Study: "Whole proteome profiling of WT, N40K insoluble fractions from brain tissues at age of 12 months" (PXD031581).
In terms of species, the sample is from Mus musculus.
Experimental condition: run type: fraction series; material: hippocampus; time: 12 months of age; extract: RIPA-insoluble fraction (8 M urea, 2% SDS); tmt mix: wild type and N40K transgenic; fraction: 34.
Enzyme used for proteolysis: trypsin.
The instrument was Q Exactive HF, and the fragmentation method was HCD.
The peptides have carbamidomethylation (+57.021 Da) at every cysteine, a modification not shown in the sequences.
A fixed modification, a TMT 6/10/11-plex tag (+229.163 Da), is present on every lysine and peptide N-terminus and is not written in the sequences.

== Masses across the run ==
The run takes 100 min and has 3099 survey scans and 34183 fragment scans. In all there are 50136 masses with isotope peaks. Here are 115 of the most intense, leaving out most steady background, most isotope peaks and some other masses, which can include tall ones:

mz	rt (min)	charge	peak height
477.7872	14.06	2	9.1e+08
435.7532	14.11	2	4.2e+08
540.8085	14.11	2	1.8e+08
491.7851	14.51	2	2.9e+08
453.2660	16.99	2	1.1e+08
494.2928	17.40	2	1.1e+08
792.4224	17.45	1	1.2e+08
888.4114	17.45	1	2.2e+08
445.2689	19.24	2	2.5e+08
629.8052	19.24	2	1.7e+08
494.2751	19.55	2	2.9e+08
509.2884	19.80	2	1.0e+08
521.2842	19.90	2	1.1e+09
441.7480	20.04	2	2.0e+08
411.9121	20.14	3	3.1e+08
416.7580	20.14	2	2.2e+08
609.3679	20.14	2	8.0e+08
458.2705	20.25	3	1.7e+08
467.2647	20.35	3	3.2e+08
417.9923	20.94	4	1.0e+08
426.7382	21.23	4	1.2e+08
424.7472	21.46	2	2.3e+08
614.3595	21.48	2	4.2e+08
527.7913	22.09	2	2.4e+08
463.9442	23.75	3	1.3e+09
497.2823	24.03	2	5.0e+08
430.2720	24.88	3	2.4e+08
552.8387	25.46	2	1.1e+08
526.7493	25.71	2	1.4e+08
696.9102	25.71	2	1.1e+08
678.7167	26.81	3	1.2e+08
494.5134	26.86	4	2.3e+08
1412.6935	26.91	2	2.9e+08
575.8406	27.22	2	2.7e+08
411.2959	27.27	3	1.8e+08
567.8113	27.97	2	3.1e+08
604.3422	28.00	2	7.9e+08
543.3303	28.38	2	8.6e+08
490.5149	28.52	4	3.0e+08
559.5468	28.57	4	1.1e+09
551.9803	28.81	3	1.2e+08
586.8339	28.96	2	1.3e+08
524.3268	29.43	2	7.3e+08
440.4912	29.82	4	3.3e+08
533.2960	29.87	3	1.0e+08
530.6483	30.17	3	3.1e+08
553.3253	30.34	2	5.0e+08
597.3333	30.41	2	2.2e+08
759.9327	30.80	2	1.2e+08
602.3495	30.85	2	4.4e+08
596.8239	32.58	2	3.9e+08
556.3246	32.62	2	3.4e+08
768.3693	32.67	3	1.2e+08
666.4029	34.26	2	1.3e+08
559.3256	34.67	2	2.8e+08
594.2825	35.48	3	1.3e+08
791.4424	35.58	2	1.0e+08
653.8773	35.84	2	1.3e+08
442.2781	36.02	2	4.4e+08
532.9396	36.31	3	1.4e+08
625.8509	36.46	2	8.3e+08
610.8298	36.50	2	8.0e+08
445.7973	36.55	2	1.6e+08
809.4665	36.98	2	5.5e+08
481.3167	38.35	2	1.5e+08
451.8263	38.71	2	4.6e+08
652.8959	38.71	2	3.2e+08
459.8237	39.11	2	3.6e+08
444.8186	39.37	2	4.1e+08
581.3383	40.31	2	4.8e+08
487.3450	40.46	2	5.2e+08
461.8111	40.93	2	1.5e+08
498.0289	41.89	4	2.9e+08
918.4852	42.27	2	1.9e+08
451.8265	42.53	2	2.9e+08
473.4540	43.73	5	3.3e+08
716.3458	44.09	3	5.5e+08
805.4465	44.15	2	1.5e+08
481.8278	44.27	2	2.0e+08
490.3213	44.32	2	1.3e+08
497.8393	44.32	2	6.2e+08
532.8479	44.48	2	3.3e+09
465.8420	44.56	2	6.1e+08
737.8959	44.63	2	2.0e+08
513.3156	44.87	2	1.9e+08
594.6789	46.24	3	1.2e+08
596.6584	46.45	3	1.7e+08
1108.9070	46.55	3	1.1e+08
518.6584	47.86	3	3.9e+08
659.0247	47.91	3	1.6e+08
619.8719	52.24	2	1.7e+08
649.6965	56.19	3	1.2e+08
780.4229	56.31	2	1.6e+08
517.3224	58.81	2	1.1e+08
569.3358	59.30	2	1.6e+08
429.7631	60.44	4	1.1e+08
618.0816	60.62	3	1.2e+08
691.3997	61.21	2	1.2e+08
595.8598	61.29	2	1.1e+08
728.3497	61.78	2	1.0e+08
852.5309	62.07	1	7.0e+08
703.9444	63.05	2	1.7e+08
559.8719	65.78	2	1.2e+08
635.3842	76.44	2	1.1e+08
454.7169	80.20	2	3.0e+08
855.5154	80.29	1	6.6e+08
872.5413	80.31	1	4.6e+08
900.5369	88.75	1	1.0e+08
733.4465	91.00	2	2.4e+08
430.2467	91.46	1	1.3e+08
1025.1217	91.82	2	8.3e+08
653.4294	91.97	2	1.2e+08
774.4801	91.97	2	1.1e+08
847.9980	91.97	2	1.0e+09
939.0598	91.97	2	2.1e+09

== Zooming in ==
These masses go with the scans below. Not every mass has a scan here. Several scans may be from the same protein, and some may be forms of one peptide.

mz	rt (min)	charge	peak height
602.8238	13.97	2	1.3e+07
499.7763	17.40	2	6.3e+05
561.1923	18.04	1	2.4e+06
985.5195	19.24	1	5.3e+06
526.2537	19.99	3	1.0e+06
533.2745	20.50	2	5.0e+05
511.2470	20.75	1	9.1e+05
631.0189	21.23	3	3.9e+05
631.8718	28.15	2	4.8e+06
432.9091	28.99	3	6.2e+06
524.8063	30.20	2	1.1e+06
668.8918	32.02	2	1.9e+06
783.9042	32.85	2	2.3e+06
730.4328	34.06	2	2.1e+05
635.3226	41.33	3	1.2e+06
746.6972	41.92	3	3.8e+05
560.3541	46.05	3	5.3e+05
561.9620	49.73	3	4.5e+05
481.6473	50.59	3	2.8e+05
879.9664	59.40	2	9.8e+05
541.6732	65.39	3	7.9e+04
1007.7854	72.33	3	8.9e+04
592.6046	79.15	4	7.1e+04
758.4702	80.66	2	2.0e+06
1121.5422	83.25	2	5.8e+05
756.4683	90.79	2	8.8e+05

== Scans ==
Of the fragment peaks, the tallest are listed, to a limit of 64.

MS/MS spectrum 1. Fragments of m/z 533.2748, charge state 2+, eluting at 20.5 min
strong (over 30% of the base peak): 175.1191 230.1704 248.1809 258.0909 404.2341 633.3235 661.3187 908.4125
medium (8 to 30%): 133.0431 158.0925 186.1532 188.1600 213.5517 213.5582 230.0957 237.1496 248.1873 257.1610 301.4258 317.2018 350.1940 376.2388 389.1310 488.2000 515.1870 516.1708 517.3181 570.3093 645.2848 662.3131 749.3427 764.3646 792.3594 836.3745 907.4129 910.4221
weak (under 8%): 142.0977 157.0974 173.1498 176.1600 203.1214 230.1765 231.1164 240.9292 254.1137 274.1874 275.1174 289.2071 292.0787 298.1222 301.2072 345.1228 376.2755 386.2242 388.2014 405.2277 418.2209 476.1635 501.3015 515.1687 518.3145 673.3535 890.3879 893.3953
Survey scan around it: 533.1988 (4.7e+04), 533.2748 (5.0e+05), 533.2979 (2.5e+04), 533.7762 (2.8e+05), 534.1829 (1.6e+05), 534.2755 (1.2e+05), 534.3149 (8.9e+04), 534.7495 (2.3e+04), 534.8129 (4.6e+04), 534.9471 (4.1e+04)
ID: SSPCMVR
Certainty: firm
From: E3 ubiquitin-protein ligase CBL-B (Cblb, Q3TTA7)
Fragment annotation:
- 133.0431: C(cam) immonium
- 158.0925: y1-NH3
- 175.1191: y1
- 230.1704: cleaved tag
- 257.1610: y2-NH3
- 274.1874: y2
- 289.2071: a1
- 317.2018: b1
- 345.1228: internal SPC
- 376.2388: a2
- 386.2242: b2-H2O
- 388.2014: y3-NH3
- 389.1310: internal PCM
- 404.2341: b2
- 405.2277: y3
- 476.1635: internal SPCM
- 488.2000: internal PCMV
- 633.3235: a4
- 645.2848: y5-NH3
- 661.3187: b4
- 662.3131: y5
- 749.3427: y6
- 764.3646: a5
- 792.3594: b5

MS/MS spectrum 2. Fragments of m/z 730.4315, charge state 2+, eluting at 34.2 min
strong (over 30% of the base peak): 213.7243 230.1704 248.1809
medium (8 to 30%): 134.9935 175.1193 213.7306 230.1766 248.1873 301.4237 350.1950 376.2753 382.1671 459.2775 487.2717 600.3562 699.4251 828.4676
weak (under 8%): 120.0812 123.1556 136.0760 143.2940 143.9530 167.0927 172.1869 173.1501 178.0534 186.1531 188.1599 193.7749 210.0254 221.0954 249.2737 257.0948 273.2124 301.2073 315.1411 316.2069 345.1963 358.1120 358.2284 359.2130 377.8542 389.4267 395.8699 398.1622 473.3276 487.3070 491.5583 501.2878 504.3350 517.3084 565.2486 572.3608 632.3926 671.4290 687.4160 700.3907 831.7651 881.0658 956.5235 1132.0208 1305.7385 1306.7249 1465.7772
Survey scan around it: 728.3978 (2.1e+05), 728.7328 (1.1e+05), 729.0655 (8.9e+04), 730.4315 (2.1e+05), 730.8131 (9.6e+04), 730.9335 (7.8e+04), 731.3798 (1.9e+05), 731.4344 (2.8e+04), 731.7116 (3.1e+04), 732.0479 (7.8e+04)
ID: AGELVEQQK
Certainty: firm
From: Activator of basal transcription 1 (Abt1, Q9QYL7)
Fragment annotation:
- 230.1704: cleaved tag
- 273.2124: a1
- 301.2073: b1
- 358.2284: b2
- 376.2753: y1
- 459.2775: a3
- 487.2717: b3
- 504.3350: y2
- 572.3608: a4
- 600.3562: b4
- 632.3926: y3
- 671.4290: a5
- 699.4251: b5
- 828.4676: b6
- 956.5235: b7

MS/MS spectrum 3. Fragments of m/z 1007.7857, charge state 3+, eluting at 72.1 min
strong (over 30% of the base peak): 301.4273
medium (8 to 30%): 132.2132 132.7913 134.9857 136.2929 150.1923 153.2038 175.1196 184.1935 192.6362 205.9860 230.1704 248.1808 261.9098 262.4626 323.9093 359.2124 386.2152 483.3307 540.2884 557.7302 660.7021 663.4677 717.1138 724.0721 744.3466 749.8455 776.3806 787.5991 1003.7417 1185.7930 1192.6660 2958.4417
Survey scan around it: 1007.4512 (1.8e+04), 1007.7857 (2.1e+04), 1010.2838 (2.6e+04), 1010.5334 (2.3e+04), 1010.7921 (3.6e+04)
ID: unassigned

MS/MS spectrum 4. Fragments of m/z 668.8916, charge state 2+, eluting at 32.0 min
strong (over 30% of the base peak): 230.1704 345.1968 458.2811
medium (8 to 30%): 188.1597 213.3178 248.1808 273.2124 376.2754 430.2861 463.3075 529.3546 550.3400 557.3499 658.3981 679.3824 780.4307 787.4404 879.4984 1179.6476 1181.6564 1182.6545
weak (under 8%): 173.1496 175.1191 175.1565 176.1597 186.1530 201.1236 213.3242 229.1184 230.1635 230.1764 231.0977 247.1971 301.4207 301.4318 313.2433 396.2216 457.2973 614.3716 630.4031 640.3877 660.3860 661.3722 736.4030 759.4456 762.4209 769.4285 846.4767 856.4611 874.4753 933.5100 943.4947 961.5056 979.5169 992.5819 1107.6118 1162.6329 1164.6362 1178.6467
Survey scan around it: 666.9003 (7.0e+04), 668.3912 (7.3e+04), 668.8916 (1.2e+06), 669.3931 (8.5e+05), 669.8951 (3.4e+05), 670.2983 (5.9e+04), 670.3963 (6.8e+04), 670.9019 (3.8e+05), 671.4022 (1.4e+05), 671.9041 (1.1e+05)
ID: DIVTESSK
Certainty: firm
From: Protein VAC14 homolog (Vac14, Q80WQ2)
Fragment annotation:
- 201.1236: internal VT
- 230.1704: cleaved tag
- 231.0977: internal TE
- 345.1968: b1
- 376.2754: y1
- 430.2861: a2
- 458.2811: b2
- 463.3075: y2
- 529.3546: a3
- 550.3400: y3
- 557.3499: b3
- 630.4031: a4
- 640.3877: b4-H2O
- 658.3981: b4
- 661.3722: y4-H2O
- 679.3824: y4
- 759.4456: a5
- 762.4209: y5-H2O
- 769.4285: b5-H2O
- 780.4307: y5
- 787.4404: b5
- 846.4767: a6
- 856.4611: b6-H2O
- 874.4753: b6
- 879.4984: y6
- 933.5100: a7
- 943.4947: b7-H2O
- 961.5056: b7
- 992.5819: y7

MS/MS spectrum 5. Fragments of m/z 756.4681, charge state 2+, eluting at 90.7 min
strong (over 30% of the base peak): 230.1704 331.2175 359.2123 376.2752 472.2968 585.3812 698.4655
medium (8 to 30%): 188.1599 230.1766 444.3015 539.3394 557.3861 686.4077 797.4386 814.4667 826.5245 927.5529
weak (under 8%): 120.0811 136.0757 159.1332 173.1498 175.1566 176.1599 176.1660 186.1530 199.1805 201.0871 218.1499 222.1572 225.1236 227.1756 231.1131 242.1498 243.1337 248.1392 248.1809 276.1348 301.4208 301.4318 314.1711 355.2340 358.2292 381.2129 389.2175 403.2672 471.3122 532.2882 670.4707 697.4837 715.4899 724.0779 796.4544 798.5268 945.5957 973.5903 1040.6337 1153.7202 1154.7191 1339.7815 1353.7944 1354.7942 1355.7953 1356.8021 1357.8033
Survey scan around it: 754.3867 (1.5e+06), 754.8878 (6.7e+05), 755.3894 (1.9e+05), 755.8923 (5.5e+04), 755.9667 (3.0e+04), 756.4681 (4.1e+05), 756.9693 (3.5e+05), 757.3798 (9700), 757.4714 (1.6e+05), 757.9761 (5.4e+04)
ID: ELLIQFYK
Certainty: firm
From: Protein argonaute-2 (Ago2, Q8CJG0) (or a close relative)
Fragment annotation:
- 120.0811: F immonium
- 136.0757: Y immonium
- 199.1805: internal LL-CO
- 227.1756: internal LL
- 230.1704: cleaved tag
- 242.1498: internal IQ
- 248.1392: internal QF-CO
- 276.1348: internal QF
- 331.2175: a1
- 355.2340: internal LIQ
- 359.2123: b1
- 376.2752: y1
- 389.2175: internal IQF
- 444.3015: a2
- 472.2968: b2
- 539.3394: y2
- 557.3861: a3
- 585.3812: b3
- 670.4707: a4
- 686.4077: y3
- 698.4655: b4
- 796.4544: y4-H2O
- 797.4386: y4-NH3
- 798.5268: a5
- 814.4667: y4
- 826.5245: b5
- 927.5529: y5
- 945.5957: a6
- 973.5903: b6
- 1040.6337: y6
- 1153.7202: y7
- 1154.7191: y7 M+1

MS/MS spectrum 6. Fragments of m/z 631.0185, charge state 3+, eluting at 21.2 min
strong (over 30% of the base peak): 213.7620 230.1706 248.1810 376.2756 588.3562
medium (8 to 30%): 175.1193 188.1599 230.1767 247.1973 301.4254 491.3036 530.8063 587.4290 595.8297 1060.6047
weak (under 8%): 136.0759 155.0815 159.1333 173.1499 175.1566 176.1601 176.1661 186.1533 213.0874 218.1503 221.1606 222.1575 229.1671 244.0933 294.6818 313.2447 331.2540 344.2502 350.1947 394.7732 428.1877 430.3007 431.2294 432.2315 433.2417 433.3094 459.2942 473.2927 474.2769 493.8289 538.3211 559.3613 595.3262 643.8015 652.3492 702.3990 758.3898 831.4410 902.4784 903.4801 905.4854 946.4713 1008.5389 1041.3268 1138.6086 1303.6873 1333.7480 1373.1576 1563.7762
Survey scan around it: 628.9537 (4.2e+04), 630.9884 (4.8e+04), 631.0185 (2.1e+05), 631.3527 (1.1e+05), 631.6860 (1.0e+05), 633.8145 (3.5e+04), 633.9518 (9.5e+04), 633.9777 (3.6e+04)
ID: KQTEDENPDK
Certainty: firm
From: DmX-like protein 1 (Dmxl1, Q6PNC0)
Fragment annotation:
- 230.1706: cleaved tag
- 294.6818: y3²⁺
- 376.2756: y1
- 473.2927: b4²⁺
- 474.2769: y2-NH3
- 491.3036: y2
- 530.8063: b5²⁺
- 587.4290: b1
- 588.3562: y3
- 595.3262: b6²⁺
- 643.8015: y9-H2O²⁺
- 652.3492: b7²⁺
- 702.3990: y4
- 758.3898: b9²⁺
- 831.4410: y5
- 946.4713: y6
- 1060.6047: b5
- 1303.6873: b7

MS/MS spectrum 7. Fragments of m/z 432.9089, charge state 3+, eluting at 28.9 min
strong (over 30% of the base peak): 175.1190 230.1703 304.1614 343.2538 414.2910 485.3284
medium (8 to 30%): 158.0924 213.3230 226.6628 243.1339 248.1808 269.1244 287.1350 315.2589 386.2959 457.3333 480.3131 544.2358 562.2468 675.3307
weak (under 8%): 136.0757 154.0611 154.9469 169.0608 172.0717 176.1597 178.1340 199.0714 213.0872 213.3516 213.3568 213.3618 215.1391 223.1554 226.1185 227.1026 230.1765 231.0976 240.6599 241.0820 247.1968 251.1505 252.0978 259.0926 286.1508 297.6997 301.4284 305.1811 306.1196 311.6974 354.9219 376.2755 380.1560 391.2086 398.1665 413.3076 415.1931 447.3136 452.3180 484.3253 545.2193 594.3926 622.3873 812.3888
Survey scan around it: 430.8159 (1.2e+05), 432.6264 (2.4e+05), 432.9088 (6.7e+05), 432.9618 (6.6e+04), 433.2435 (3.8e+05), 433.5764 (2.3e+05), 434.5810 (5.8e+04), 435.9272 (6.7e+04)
ID: LAAHLEEER
Certainty: firm
From: Cortactin-binding protein 2 (Cttnbp2, B9EJA2)
Fragment annotation:
- 158.0924: y1-NH3
- 175.1190: y1
- 215.1391: internal LE-CO
- 223.1554: internal HL-CO
- 230.1703: cleaved tag
- 231.0976: internal EE-CO
- 241.0820: internal EE-H2O
- 243.1339: internal LE
- 251.1505: internal HL
- 259.0926: internal EE
- 286.1508: y2-H2O
- 287.1350: y2-NH3
- 304.1614: y2
- 311.6974: b4²⁺
- 315.2589: a1
- 343.2538: b1
- 386.2959: a2
- 414.2910: b2
- 415.1931: y3-H2O
- 457.3333: a3
- 485.3284: b3
- 544.2358: y4-H2O
- 545.2193: y4-NH3
- 562.2468: y4
- 594.3926: a4
- 622.3873: b4
- 675.3307: y5
- 812.3888: y6

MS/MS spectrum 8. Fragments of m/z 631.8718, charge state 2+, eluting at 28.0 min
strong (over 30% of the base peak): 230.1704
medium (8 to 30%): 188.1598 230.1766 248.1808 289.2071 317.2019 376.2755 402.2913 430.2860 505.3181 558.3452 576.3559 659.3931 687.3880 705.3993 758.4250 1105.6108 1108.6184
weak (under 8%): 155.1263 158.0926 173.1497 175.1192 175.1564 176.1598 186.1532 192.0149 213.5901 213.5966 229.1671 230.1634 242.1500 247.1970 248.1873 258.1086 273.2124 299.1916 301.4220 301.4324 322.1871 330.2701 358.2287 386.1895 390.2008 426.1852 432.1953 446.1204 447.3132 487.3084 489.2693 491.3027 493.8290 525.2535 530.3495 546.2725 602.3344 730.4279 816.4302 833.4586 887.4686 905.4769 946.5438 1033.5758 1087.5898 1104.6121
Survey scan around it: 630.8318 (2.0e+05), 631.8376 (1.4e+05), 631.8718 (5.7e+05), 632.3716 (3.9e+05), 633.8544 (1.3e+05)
ID: SLQEAEK
Certainty: tentative
Alternatives: SIQEAEK [tentative]
The sequence fits with Ile and with Leu.
From: BRO1 domain-containing protein BROX (Brox, Q8K2Q7) (or a close relative)
Fragment annotation (top candidate):
- 230.1704: cleaved tag
- 242.1500: internal LQ
- 258.1086: internal QE
- 289.2071: a1
- 317.2019: b1
- 376.2755: y1
- 402.2913: a2
- 430.2860: b2
- 487.3084: y2-H2O
- 505.3181: y2
- 530.3495: a3
- 558.3452: b3
- 576.3559: y3
- 659.3931: a4
- 687.3880: b4
- 705.3993: y4
- 730.4279: a5
- 758.4250: b5
- 816.4302: y5-NH3
- 833.4586: y5
- 887.4686: b6
- 946.5438: y6

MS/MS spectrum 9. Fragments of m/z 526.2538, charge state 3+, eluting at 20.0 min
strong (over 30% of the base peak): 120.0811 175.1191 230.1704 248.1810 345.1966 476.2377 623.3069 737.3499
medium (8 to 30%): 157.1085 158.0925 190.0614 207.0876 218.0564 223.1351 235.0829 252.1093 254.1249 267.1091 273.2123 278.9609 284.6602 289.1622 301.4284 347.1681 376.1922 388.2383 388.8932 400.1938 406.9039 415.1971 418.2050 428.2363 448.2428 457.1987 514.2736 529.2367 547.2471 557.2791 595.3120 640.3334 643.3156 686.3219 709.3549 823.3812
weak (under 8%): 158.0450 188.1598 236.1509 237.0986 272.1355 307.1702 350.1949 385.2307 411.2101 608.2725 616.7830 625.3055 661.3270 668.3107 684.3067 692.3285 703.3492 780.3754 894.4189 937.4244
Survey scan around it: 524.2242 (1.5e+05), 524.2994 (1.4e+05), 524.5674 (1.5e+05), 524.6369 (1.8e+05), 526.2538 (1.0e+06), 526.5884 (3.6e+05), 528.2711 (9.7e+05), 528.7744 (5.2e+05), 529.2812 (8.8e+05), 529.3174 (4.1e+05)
ID: DMFNHEENRR
Certainty: firm
From: Sprouty-related, EVH1 domain-containing protein 2 (Spred2, Q924S7)
Fragment annotation:
- 120.0811: F immonium
- 157.1085: y1-H2O
- 158.0925: y1-NH3
- 175.1191: y1
- 223.1351: y3²⁺
- 230.1704: cleaved tag
- 252.1093: internal NH
- 267.1091: internal HE
- 345.1966: b1
- 400.1938: internal ENR
- 428.2363: y3-NH3
- 448.2428: a2
- 476.2377: b2
- 529.2367: internal EENR
- 557.2791: y4-NH3
- 595.3120: a3
- 608.2725: y9-NH3²⁺
- 616.7830: y9²⁺
- 623.3069: b3
- 686.3219: y5-NH3
- 703.3492: y5
- 709.3549: a4
- 737.3499: b4
- 823.3812: y6-NH3
- 937.4244: y7-NH3

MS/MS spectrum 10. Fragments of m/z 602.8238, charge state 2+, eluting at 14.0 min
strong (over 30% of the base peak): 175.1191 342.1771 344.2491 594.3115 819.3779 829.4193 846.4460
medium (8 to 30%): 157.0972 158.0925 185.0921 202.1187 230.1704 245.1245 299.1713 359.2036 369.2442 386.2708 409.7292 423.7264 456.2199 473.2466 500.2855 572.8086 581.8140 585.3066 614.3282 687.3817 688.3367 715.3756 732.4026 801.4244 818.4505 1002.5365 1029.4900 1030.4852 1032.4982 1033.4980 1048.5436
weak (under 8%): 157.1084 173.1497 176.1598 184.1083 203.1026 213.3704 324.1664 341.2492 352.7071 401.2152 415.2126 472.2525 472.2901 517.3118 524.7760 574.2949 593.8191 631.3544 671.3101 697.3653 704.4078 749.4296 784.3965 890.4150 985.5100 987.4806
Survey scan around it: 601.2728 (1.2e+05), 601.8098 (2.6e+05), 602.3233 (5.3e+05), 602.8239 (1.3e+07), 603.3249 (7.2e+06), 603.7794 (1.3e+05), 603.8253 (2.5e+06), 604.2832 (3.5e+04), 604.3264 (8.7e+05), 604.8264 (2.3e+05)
ID: RMNTNPSR
Certainty: firm
From: Large ribosomal subunit protein uL13 (Rpl13a, P19253)
Fragment annotation:
- 157.0972: internal PS-CO
- 157.1084: y1-H2O
- 158.0925: y1-NH3
- 175.1191: y1
- 185.0921: internal PS
- 230.1704: cleaved tag
- 245.1245: y2-NH3
- 342.1771: y3-NH3
- 359.2036: y3
- 386.2708: b1
- 415.2126: b5-NH3²⁺
- 423.7264: b5²⁺
- 456.2199: y4-NH3
- 472.2525: b6²⁺
- 473.2466: y4
- 500.2855: b2-NH3
- 517.3118: b2
- 574.2949: y5
- 593.8191: parent-H2O²⁺
- 594.3115: parent-NH3²⁺
- 614.3282: b3-NH3
- 631.3544: b3
- 671.3101: y6-NH3
- 688.3367: y6
- 704.4078: a4
- 715.3756: b4-NH3
- 732.4026: b4
- 818.4505: a5
- 819.3779: y7
- 829.4193: b5-NH3
- 846.4460: b5

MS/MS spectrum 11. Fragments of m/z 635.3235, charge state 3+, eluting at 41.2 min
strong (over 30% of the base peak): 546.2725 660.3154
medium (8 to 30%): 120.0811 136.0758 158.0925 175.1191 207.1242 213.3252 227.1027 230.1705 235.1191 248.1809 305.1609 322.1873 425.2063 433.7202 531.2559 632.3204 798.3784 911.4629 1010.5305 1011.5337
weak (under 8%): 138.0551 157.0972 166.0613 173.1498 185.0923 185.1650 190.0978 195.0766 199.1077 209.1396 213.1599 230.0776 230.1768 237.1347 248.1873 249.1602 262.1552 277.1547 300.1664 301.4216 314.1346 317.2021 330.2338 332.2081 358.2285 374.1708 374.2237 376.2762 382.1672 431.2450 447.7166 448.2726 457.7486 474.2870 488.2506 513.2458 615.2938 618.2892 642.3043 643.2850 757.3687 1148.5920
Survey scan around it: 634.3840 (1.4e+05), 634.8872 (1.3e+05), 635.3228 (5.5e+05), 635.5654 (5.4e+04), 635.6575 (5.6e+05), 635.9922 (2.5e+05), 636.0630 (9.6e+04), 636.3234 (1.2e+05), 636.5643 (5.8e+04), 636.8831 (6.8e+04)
ID: SGGDNPHVLYSPEFR
Certainty: firm
From: Myelin-associated glycoprotein (Mag, P20917)
Fragment annotation:
- 120.0811: F immonium
- 136.0758: Y immonium
- 157.0972: internal SP-CO
- 158.0925: y1-NH3
- 175.1191: y1
- 185.0923: internal SP
- 185.1650: internal VL-CO
- 199.1077: internal PE-CO
- 207.1242: internal PH-CO
- 209.1396: internal HV-CO
- 213.1599: internal VL
- 227.1027: internal PE
- 230.0776: internal DN
- 230.1705: cleaved tag
- 235.1191: internal PH
- 237.1347: internal HV
- 249.1602: internal LY-CO
- 277.1547: internal LY
- 305.1609: y2-NH3
- 314.1346: internal SPE
- 317.2021: b1
- 322.1873: y2
- 374.1708: internal PEF
- 374.2237: b2
- 431.2450: b3
- 447.7166: b7²⁺
- 488.2506: b8-H2O²⁺
- 531.2559: y4-NH3
- 546.2725: b4
- 618.2892: y5-NH3
- 632.3204: a5
- 642.3043: b5-H2O
- 643.2850: b5-NH3
- 660.3154: b5
- 757.3687: b6
- 798.3784: y6
- 911.4629: y7
- 1010.5305: y8
- 1011.5337: y8 M+1

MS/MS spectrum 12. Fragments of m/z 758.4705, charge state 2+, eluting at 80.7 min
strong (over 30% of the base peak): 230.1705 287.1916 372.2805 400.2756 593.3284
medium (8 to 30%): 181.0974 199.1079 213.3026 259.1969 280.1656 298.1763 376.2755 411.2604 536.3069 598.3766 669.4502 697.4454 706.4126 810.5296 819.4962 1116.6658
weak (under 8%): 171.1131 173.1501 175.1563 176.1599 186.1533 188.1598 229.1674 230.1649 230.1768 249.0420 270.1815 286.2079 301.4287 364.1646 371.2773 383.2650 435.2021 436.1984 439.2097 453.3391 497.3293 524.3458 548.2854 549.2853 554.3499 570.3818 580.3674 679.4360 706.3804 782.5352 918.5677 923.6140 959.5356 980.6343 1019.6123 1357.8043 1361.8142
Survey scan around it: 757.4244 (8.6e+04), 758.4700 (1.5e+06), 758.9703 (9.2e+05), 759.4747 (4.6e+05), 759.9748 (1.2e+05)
ID: GIPTVLIGCK
Certainty: firm
From: Rho-related GTP-binding protein RhoF (Rhof, Q8BYP3)
Fragment annotation:
- 171.1131: internal IG
- 181.0974: internal PT-H2O
- 199.1079: internal PT
- 230.1705: cleaved tag
- 259.1969: a1
- 280.1656: internal PTV-H2O
- 287.1916: b1
- 298.1763: internal PTV
- 372.2805: a2
- 376.2755: y1
- 383.2650: internal VLIG
- 400.2756: b2
- 411.2604: internal IPTV
- 497.3293: b3
- 524.3458: internal PTVLI
- 536.3069: y2
- 570.3818: a4
- 580.3674: b4-H2O
- 593.3284: y3
- 598.3766: b4
- 669.4502: a5
- 679.4360: b5-H2O
- 697.4454: b5
- 706.4126: y4
- 782.5352: a6
- 810.5296: b6
- 819.4962: y5
- 918.5677: y6
- 923.6140: b7
- 980.6343: b8
- 1019.6123: y7
- 1116.6658: y8

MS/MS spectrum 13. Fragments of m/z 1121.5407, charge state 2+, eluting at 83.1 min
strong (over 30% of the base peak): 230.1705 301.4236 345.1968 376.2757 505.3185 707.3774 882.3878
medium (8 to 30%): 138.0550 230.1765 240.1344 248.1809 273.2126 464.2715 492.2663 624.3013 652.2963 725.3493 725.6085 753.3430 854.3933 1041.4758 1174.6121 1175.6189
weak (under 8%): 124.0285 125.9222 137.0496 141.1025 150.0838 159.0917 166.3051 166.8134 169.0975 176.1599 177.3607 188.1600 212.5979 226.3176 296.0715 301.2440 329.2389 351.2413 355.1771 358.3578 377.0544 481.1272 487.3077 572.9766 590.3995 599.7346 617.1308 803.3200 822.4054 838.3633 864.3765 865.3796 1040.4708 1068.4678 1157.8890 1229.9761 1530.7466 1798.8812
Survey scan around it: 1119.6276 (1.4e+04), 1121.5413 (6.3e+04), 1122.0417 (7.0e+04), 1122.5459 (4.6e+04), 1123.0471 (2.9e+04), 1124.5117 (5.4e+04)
ID: DFCTEWPAALDSDEK
Certainty: firm
From: Small ribosomal subunit protein mS35 (Mrps35, Q8BJZ4)
Fragment annotation:
- 141.1025: internal PA-CO
- 159.0917: W immonium
- 169.0975: internal PA
- 230.1705: cleaved tag
- 240.1344: internal PAA
- 345.1968: b1
- 355.1771: internal WPA
- 376.2757: y1
- 464.2715: a2
- 487.3077: y2-H2O
- 492.2663: b2
- 505.3185: y2
- 624.3013: a3
- 652.2963: b3
- 707.3774: y4
- 725.3493: a4
- 753.3430: b4
- 822.4054: y5
- 854.3933: a5
- 864.3765: b5-H2O
- 882.3878: b5
- 1040.4708: a6
- 1041.4758: a6 M+1
- 1068.4678: b6
- 1174.6121: y9
- 1175.6189: y9 M+1

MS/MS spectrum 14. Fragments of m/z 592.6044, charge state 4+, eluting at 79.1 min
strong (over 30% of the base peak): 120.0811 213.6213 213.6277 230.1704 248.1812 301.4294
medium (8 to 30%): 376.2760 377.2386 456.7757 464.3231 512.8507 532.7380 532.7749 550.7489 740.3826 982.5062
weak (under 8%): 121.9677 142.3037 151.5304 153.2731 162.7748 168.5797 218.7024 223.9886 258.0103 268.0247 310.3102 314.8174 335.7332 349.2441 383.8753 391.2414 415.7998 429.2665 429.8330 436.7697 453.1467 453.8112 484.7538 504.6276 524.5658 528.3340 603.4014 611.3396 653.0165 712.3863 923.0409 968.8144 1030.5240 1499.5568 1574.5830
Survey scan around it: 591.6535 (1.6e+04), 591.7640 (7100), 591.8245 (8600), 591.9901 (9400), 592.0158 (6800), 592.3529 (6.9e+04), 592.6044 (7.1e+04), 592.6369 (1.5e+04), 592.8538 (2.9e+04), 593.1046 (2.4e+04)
ID: FFSELEFGRPPPKK via the M+1 peak
Certainty: firm
From: Sorbin and SH3 domain containing 1 (Sorbs1, A0A5F8MPJ2)
Fragment annotation:
- 120.0811: F immonium
- 230.1704: cleaved tag
- 349.2441: a1
- 376.2760: y1
- 377.2386: b1
- 415.7998: y3²⁺
- 464.3231: y4²⁺
- 512.8507: y5²⁺
- 611.3396: b3
- 712.3863: a4
- 740.3826: b4
- 982.5062: b6

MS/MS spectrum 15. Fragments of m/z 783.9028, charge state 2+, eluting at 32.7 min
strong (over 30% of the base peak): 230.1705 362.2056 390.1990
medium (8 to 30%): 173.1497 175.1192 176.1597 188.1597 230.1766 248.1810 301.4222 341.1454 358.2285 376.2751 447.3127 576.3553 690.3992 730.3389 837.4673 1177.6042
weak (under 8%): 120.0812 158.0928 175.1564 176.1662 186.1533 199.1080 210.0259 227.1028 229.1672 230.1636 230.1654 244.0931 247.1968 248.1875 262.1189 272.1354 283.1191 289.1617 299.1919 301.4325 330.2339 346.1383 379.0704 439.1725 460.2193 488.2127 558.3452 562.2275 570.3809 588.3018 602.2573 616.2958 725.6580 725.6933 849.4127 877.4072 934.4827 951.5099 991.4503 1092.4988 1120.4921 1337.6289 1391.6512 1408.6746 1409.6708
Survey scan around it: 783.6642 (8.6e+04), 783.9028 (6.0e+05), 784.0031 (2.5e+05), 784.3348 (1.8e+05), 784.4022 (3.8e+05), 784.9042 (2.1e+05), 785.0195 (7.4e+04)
ID: CPENFNEAK
Certainty: firm
From: Metabotropic glutamate receptor 2 (Grm2, Q14BI2) (or a close relative)
Fragment annotation:
- 120.0812: F immonium
- 199.1080: internal PE-CO
- 227.1028: internal PE
- 230.1705: cleaved tag
- 244.0931: internal EN
- 262.1189: internal NF
- 341.1454: internal PEN
- 362.2056: a1
- 376.2751: y1
- 390.1990: b1
- 447.3127: y2
- 488.2127: internal PENF
- 558.3452: y3-H2O
- 576.3553: y3
- 588.3018: a3
- 602.2573: internal PENFN
- 616.2958: b3
- 690.3992: y4
- 730.3389: b4
- 837.4673: y5
- 849.4127: a5
- 877.4072: b5
- 934.4827: y6-NH3
- 951.5099: y6
- 991.4503: b6
- 1092.4988: a7
- 1120.4921: b7
- 1177.6042: y8

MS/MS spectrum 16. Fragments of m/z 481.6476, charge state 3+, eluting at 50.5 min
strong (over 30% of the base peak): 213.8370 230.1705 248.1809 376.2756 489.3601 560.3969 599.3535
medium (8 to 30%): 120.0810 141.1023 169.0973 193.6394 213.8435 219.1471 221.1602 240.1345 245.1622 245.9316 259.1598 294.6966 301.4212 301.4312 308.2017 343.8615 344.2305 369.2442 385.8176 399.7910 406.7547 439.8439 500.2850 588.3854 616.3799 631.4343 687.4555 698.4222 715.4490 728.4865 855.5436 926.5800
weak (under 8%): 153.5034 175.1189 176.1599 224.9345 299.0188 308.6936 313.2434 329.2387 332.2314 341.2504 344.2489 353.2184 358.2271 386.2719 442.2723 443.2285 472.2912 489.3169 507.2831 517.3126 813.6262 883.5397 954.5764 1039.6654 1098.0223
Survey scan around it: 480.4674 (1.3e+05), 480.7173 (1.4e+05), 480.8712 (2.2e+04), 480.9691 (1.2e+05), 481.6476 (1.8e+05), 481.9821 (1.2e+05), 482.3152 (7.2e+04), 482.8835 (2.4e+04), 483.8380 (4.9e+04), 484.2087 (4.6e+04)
ID: RMVVPAALK
Certainty: firm
From: Large ribosomal subunit protein uL13 (Rpl13a, P19253)
Fragment annotation:
- 141.1023: internal PA-CO
- 169.0973: internal PA
- 193.6394: b1²⁺
- 230.1705: cleaved tag
- 240.1345: internal PAA
- 259.1598: b2²⁺
- 308.6936: b3²⁺
- 353.2184: internal PAAL
- 358.2271: b4²⁺
- 376.2756: y1
- 386.2719: b1
- 406.7547: b5²⁺
- 442.2723: b6²⁺
- 489.3169: a2
- 489.3601: y2
- 500.2850: b2-NH3
- 517.3126: b2
- 560.3969: y3
- 588.3854: a3
- 599.3535: b3-NH3
- 616.3799: b3
- 631.4343: y4
- 687.4555: a4
- 698.4222: b4-NH3
- 715.4490: b4
- 728.4865: y5
- 855.5436: a6
- 883.5397: b6
- 926.5800: a7
- 954.5764: b7

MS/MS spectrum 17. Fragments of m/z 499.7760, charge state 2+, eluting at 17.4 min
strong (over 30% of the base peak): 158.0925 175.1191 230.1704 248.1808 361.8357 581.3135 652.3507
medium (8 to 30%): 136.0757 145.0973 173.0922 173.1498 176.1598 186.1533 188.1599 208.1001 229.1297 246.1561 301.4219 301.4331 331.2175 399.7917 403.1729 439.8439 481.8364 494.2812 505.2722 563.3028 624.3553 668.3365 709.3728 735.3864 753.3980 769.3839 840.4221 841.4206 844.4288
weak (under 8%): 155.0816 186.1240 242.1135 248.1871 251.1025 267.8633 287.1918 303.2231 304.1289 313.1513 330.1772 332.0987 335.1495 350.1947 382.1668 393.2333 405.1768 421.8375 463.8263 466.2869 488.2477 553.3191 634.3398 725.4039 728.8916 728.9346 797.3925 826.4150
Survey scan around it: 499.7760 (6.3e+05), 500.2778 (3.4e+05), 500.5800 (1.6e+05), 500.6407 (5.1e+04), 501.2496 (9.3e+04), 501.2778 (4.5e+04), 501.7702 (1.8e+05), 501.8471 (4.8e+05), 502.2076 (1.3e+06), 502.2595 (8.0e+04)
ID: TYSATAR
Certainty: firm
From: Cold shock domain-containing protein C2 (Csdc2, Q91YQ3)
Fragment annotation:
- 136.0757: Y immonium
- 145.0973: internal AT-CO
- 155.0816: internal AT-H2O
- 158.0925: y1-NH3
- 173.0922: internal AT
- 175.1191: y1
- 229.1297: y2-NH3
- 230.1704: cleaved tag
- 246.1561: y2
- 251.1025: internal YS
- 303.2231: a1
- 330.1772: y3-NH3
- 331.2175: b1
- 466.2869: a2
- 488.2477: y5-NH3
- 494.2812: b2
- 505.2722: y5
- 553.3191: a3
- 563.3028: b3-H2O
- 581.3135: b3
- 624.3553: a4
- 634.3398: b4-H2O
- 652.3507: b4
- 668.3365: y6
- 725.4039: a5
- 735.3864: b5-H2O
- 753.3980: b5

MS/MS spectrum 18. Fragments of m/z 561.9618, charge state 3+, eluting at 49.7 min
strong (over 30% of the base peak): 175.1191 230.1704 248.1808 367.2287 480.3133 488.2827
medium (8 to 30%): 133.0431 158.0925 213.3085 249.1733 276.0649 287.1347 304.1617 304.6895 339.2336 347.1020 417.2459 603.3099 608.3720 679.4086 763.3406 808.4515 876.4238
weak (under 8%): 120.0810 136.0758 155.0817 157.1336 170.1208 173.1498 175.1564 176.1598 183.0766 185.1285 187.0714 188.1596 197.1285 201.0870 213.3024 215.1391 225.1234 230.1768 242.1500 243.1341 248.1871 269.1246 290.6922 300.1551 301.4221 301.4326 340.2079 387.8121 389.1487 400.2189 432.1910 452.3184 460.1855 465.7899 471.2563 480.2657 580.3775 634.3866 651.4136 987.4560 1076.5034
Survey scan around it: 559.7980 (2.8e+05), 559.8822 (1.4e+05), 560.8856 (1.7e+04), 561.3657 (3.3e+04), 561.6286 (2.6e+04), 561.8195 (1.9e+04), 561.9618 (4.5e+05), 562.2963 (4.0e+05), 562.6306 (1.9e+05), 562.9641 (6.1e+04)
ID: HLQAELCDALER
Certainty: firm
From: Cullin-9 (Cul9, Q80TT8)
Fragment annotation:
- 133.0431: C(cam) immonium
- 157.1336: internal AL-CO
- 158.0925: y1-NH3
- 175.1191: y1
- 183.0766: internal AE-H2O
- 185.1285: internal AL
- 187.0714: internal DA
- 201.0870: internal AE
- 215.1391: internal EL-CO
- 225.1234: internal EL-H2O
- 230.1704: cleaved tag
- 242.1500: internal LQ
- 243.1341: internal EL
- 276.0649: internal CD
- 287.1347: y2-NH3
- 300.1551: internal DAL
- 304.1617: y2
- 304.6895: b3²⁺
- 339.2336: a1
- 340.2079: b4²⁺
- 347.1020: internal CDA
- 367.2287: b1
- 389.1487: internal LCD
- 400.2189: y3-NH3
- 417.2459: y3
- 452.3184: a2
- 460.1855: internal LCDA
- 471.2563: y4-NH3
- 480.3133: b2
- 488.2827: y4
- 580.3775: a3
- 603.3099: y5
- 608.3720: b3
- 651.4136: a4
- 679.4086: b4
- 763.3406: y6
- 808.4515: b5
- 876.4238: y7
- 987.4560: y8-H2O
- 1076.5034: y9

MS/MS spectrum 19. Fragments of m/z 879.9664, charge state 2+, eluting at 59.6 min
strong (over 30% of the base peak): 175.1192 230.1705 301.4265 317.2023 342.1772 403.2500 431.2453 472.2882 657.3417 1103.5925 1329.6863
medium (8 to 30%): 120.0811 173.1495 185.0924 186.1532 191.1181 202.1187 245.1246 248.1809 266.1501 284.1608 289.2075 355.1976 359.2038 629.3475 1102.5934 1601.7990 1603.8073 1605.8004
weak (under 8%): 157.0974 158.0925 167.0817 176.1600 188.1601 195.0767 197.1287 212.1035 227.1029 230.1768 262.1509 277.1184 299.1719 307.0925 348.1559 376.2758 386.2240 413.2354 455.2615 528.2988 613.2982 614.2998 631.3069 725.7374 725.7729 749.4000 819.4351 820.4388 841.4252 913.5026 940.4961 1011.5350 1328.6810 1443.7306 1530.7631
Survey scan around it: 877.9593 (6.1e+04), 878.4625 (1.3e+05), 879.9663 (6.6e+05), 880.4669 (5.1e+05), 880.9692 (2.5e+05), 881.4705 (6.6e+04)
ID: SNPEPSVAFELPSR
Certainty: firm
From: Myelin-associated glycoprotein (Mag, P20917)
Fragment annotation:
- 120.0811: F immonium
- 157.0974: internal PS-CO
- 158.0925: y1-NH3
- 167.0817: internal PS-H2O
- 175.1192: y1
- 185.0924: internal PS
- 212.1035: internal NP
- 227.1029: internal PE
- 230.1705: cleaved tag
- 245.1246: y2-NH3
- 262.1509: y2
- 266.1501: internal PSV-H2O
- 277.1184: internal FE
- 284.1608: internal PSV
- 289.2075: a1
- 317.2023: b1
- 342.1772: y3-NH3
- 348.1559: internal AFE
- 355.1976: internal PSVA
- 359.2038: y3
- 403.2500: a2
- 413.2354: b2-H2O
- 431.2453: b2
- 455.2615: y4-NH3
- 472.2882: y4
- 528.2988: b3
- 629.3475: a4
- 631.3069: internal PSVAFE
- 657.3417: b4
- 819.4351: y7
- 841.4252: b6
- 940.4961: b7
- 1011.5350: b8
- 1102.5934: y10
- 1328.6810: y12

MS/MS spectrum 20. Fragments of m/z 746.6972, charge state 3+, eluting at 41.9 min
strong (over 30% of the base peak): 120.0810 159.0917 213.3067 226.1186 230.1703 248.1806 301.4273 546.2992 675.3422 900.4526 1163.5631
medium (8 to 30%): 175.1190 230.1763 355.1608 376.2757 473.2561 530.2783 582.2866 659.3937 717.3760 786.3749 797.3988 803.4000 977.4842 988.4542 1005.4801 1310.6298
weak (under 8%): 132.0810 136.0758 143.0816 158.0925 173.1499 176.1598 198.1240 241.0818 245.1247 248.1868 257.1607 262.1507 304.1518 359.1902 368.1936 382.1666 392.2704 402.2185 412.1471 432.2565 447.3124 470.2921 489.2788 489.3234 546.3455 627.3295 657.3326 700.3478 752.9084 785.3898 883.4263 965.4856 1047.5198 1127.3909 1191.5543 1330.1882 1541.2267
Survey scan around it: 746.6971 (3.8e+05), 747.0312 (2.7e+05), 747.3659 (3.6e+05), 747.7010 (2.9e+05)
ID: TRDDSSGGWFPQEGGGISR
Certainty: firm
From: Sprouty-related, EVH1 domain-containing protein 2 (Spred2, Q924S7)
Fragment annotation:
- 120.0810: F immonium
- 158.0925: y1-NH3
- 159.0917: W immonium
- 175.1190: y1
- 198.1240: internal PQ-CO
- 226.1186: internal PQ
- 230.1703: cleaved tag
- 245.1247: y2-NH3
- 262.1507: y2
- 355.1608: internal PQE
- 359.1902: b4²⁺
- 432.2565: y4
- 470.2921: b2-NH3
- 489.2788: y5
- 546.2992: y6
- 657.3326: y7-H2O
- 675.3422: y7
- 700.3478: b4-NH3
- 717.3760: b4
- 785.3898: y8-H2O
- 786.3749: y8-NH3
- 803.4000: y8
- 883.4263: y9-NH3
- 900.4526: y9
- 977.4842: a8
- 988.4542: b8-NH3
- 1005.4801: b8
- 1047.5198: y10
- 1163.5631: a9
- 1191.5543: b9

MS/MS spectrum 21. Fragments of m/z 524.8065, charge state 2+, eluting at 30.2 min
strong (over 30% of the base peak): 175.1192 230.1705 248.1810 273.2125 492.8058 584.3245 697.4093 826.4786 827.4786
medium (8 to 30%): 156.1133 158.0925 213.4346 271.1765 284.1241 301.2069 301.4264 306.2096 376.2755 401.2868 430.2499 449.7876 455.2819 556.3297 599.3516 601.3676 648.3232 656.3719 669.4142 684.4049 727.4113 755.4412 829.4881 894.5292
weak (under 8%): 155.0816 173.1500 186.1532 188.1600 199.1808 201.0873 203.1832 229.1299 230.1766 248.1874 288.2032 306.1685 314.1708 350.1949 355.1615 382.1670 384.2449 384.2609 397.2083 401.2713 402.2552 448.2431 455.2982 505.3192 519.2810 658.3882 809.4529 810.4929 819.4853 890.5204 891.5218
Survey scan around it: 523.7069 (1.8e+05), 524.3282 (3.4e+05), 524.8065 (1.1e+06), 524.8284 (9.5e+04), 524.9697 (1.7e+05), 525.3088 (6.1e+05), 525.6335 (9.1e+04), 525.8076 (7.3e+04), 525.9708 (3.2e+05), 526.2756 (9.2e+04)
ID: AM[Oxidation]AEILR
Certainty: firm
From: Metabotropic glutamate receptor 2 (Grm2, Q14BI2) (or a close relative)
Fragment annotation:
- 158.0925: y1-NH3
- 175.1192: y1
- 230.1705: cleaved tag
- 271.1765: y2-NH3
- 273.2125: a1
- 288.2032: y2
- 301.2069: b1
- 314.1708: internal AEI
- 384.2449: b2-CH4SO
- 384.2609: y3-NH3
- 401.2868: y3
- 448.2431: b2
- 455.2819: b3-CH4SO
- 492.8058: parent-CH4SO²⁺
- 519.2810: b3
- 584.3245: b4-CH4SO
- 601.3676: y5
- 648.3232: b4
- 684.4049: y6-CH4SO
- 697.4093: b5-CH4SO
- 810.4929: b6-CH4SO

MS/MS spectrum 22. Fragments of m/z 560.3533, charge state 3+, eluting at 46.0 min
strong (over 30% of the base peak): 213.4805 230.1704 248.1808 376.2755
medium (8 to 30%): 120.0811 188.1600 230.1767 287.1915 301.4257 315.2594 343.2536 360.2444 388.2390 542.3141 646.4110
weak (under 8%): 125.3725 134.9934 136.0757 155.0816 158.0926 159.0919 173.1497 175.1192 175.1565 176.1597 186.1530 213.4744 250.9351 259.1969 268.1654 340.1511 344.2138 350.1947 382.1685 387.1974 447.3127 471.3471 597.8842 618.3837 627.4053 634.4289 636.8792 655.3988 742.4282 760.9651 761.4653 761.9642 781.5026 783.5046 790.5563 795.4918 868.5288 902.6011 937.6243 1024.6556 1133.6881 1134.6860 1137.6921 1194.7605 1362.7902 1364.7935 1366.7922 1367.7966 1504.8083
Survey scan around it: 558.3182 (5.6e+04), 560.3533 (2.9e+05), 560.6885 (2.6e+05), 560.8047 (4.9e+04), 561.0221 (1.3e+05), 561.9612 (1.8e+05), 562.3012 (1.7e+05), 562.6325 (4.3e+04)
ID: GTPGLSFGKK
Certainty: firm
From: Isobutyryl-CoA dehydrogenase, mitochondrial (Acad8, Q9D7B6)
Fragment annotation:
- 120.0811: F immonium
- 230.1704: cleaved tag
- 259.1969: a1
- 268.1654: internal PGL
- 287.1915: b1
- 360.2444: a2
- 376.2755: y1
- 388.2390: b2
- 542.3141: b4
- 597.8842: y7²⁺
- 627.4053: a5
- 646.4110: y8²⁺
- 655.3988: b5
- 742.4282: b6
- 790.5563: y3
- 937.6243: y4
- 1024.6556: y5
- 1194.7605: y7

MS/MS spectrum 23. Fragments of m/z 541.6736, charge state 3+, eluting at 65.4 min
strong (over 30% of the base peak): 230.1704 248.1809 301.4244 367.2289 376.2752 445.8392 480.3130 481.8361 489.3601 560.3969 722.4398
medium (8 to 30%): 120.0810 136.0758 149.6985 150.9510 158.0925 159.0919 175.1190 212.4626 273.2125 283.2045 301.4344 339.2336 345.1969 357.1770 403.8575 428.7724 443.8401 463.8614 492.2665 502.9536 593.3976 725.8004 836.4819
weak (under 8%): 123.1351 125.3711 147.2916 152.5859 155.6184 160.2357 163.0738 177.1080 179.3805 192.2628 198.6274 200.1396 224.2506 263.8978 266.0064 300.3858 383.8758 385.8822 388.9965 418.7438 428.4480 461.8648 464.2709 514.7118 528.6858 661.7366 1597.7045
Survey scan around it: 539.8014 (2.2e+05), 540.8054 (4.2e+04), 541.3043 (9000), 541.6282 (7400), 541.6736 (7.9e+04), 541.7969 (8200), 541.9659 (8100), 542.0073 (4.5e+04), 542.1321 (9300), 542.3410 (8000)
ID: HLLENLNALK
Certainty: firm
From: Cortactin-binding protein 2 (Cttnbp2, B9EJA2)
Fragment annotation:
- 230.1704: cleaved tag
- 339.2336: a1
- 357.1770: internal LEN
- 367.2289: b1
- 376.2752: y1
- 418.7438: b5²⁺
- 480.3130: b2
- 489.3601: y2
- 560.3969: y3
- 593.3976: b3
- 722.4398: b4
- 836.4819: b5

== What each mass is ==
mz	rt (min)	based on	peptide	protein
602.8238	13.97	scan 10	RMNTNPSR	Rpl13a
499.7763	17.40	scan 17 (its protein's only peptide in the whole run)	TYSATAR	Csdc2 (rests on one peptide)
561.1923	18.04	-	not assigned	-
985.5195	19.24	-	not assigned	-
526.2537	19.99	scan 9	DMFNHEENRR	Spred2
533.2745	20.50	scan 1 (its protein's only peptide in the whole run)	SSPCMVR	Cblb (rests on one peptide)
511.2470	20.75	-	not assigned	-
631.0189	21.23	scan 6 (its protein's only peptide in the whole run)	KQTEDENPDK	Dmxl1 (rests on one peptide)
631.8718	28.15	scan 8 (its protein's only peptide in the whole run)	SLQEAEK (I or L uncertain)	Brox (or a close relative) (rests on one peptide)
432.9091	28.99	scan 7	LAAHLEEER	Cttnbp2
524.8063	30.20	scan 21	AM[Oxidation]AEILR	Grm2 (or a close relative)
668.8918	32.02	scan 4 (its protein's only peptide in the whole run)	DIVTESSK	Vac14 (rests on one peptide)
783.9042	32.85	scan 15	CPENFNEAK	Grm2 (or a close relative)
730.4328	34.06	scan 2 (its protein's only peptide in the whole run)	AGELVEQQK	Abt1 (rests on one peptide)
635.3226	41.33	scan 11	SGGDNPHVLYSPEFR	Mag
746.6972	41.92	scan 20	TRDDSSGGWFPQEGGGISR	Spred2
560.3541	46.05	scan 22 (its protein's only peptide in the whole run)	GTPGLSFGKK	Acad8 (rests on one peptide)
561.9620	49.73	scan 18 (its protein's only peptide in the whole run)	HLQAELCDALER	Cul9 (rests on one peptide)
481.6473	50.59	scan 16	RMVVPAALK	Rpl13a
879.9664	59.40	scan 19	SNPEPSVAFELPSR	Mag
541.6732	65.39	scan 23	HLLENLNALK	Cttnbp2
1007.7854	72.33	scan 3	not assigned	-
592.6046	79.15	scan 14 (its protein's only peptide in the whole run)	FFSELEFGRPPPKK via the M+1 peak	Sorbs1 (rests on one peptide)
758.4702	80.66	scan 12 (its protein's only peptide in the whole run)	GIPTVLIGCK	Rhof (rests on one peptide)
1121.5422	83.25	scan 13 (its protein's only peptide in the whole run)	DFCTEWPAALDSDEK	Mrps35 (rests on one peptide)
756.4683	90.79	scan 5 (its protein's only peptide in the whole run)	ELLIQFYK	Ago2 (or a close relative) (rests on one peptide)

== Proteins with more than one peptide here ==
- Scans 7 and 23: 2 peptides of Cortactin-binding protein 2 (Cttnbp2, B9EJA2). These scans cover residues 155-163 and 949-958 of its 1648 residues.
- Scans 9 and 20: 2 peptides of Sprouty-related, EVH1 domain-containing protein 2 (Spred2, Q924S7). These scans cover residues 22-40 and 306-315 of its 410 residues.
- Scans 10 and 16: 2 peptides of Large ribosomal subunit protein uL13 (Rpl13a, P19253). These scans cover residues 61-68 and 117-125 of its 203 residues.
- Scans 11 and 19: 2 peptides of Myelin-associated glycoprotein (Mag, P20917). These scans cover residues 436-449 and 549-563 of its 627 residues.
- Scans 15 and 21: 2 peptides of Metabotropic glutamate receptor 2 (Grm2, Q14BI2). These scans cover residues 194-200 and 752-760 of its 872 residues. Each could also come from a close relative.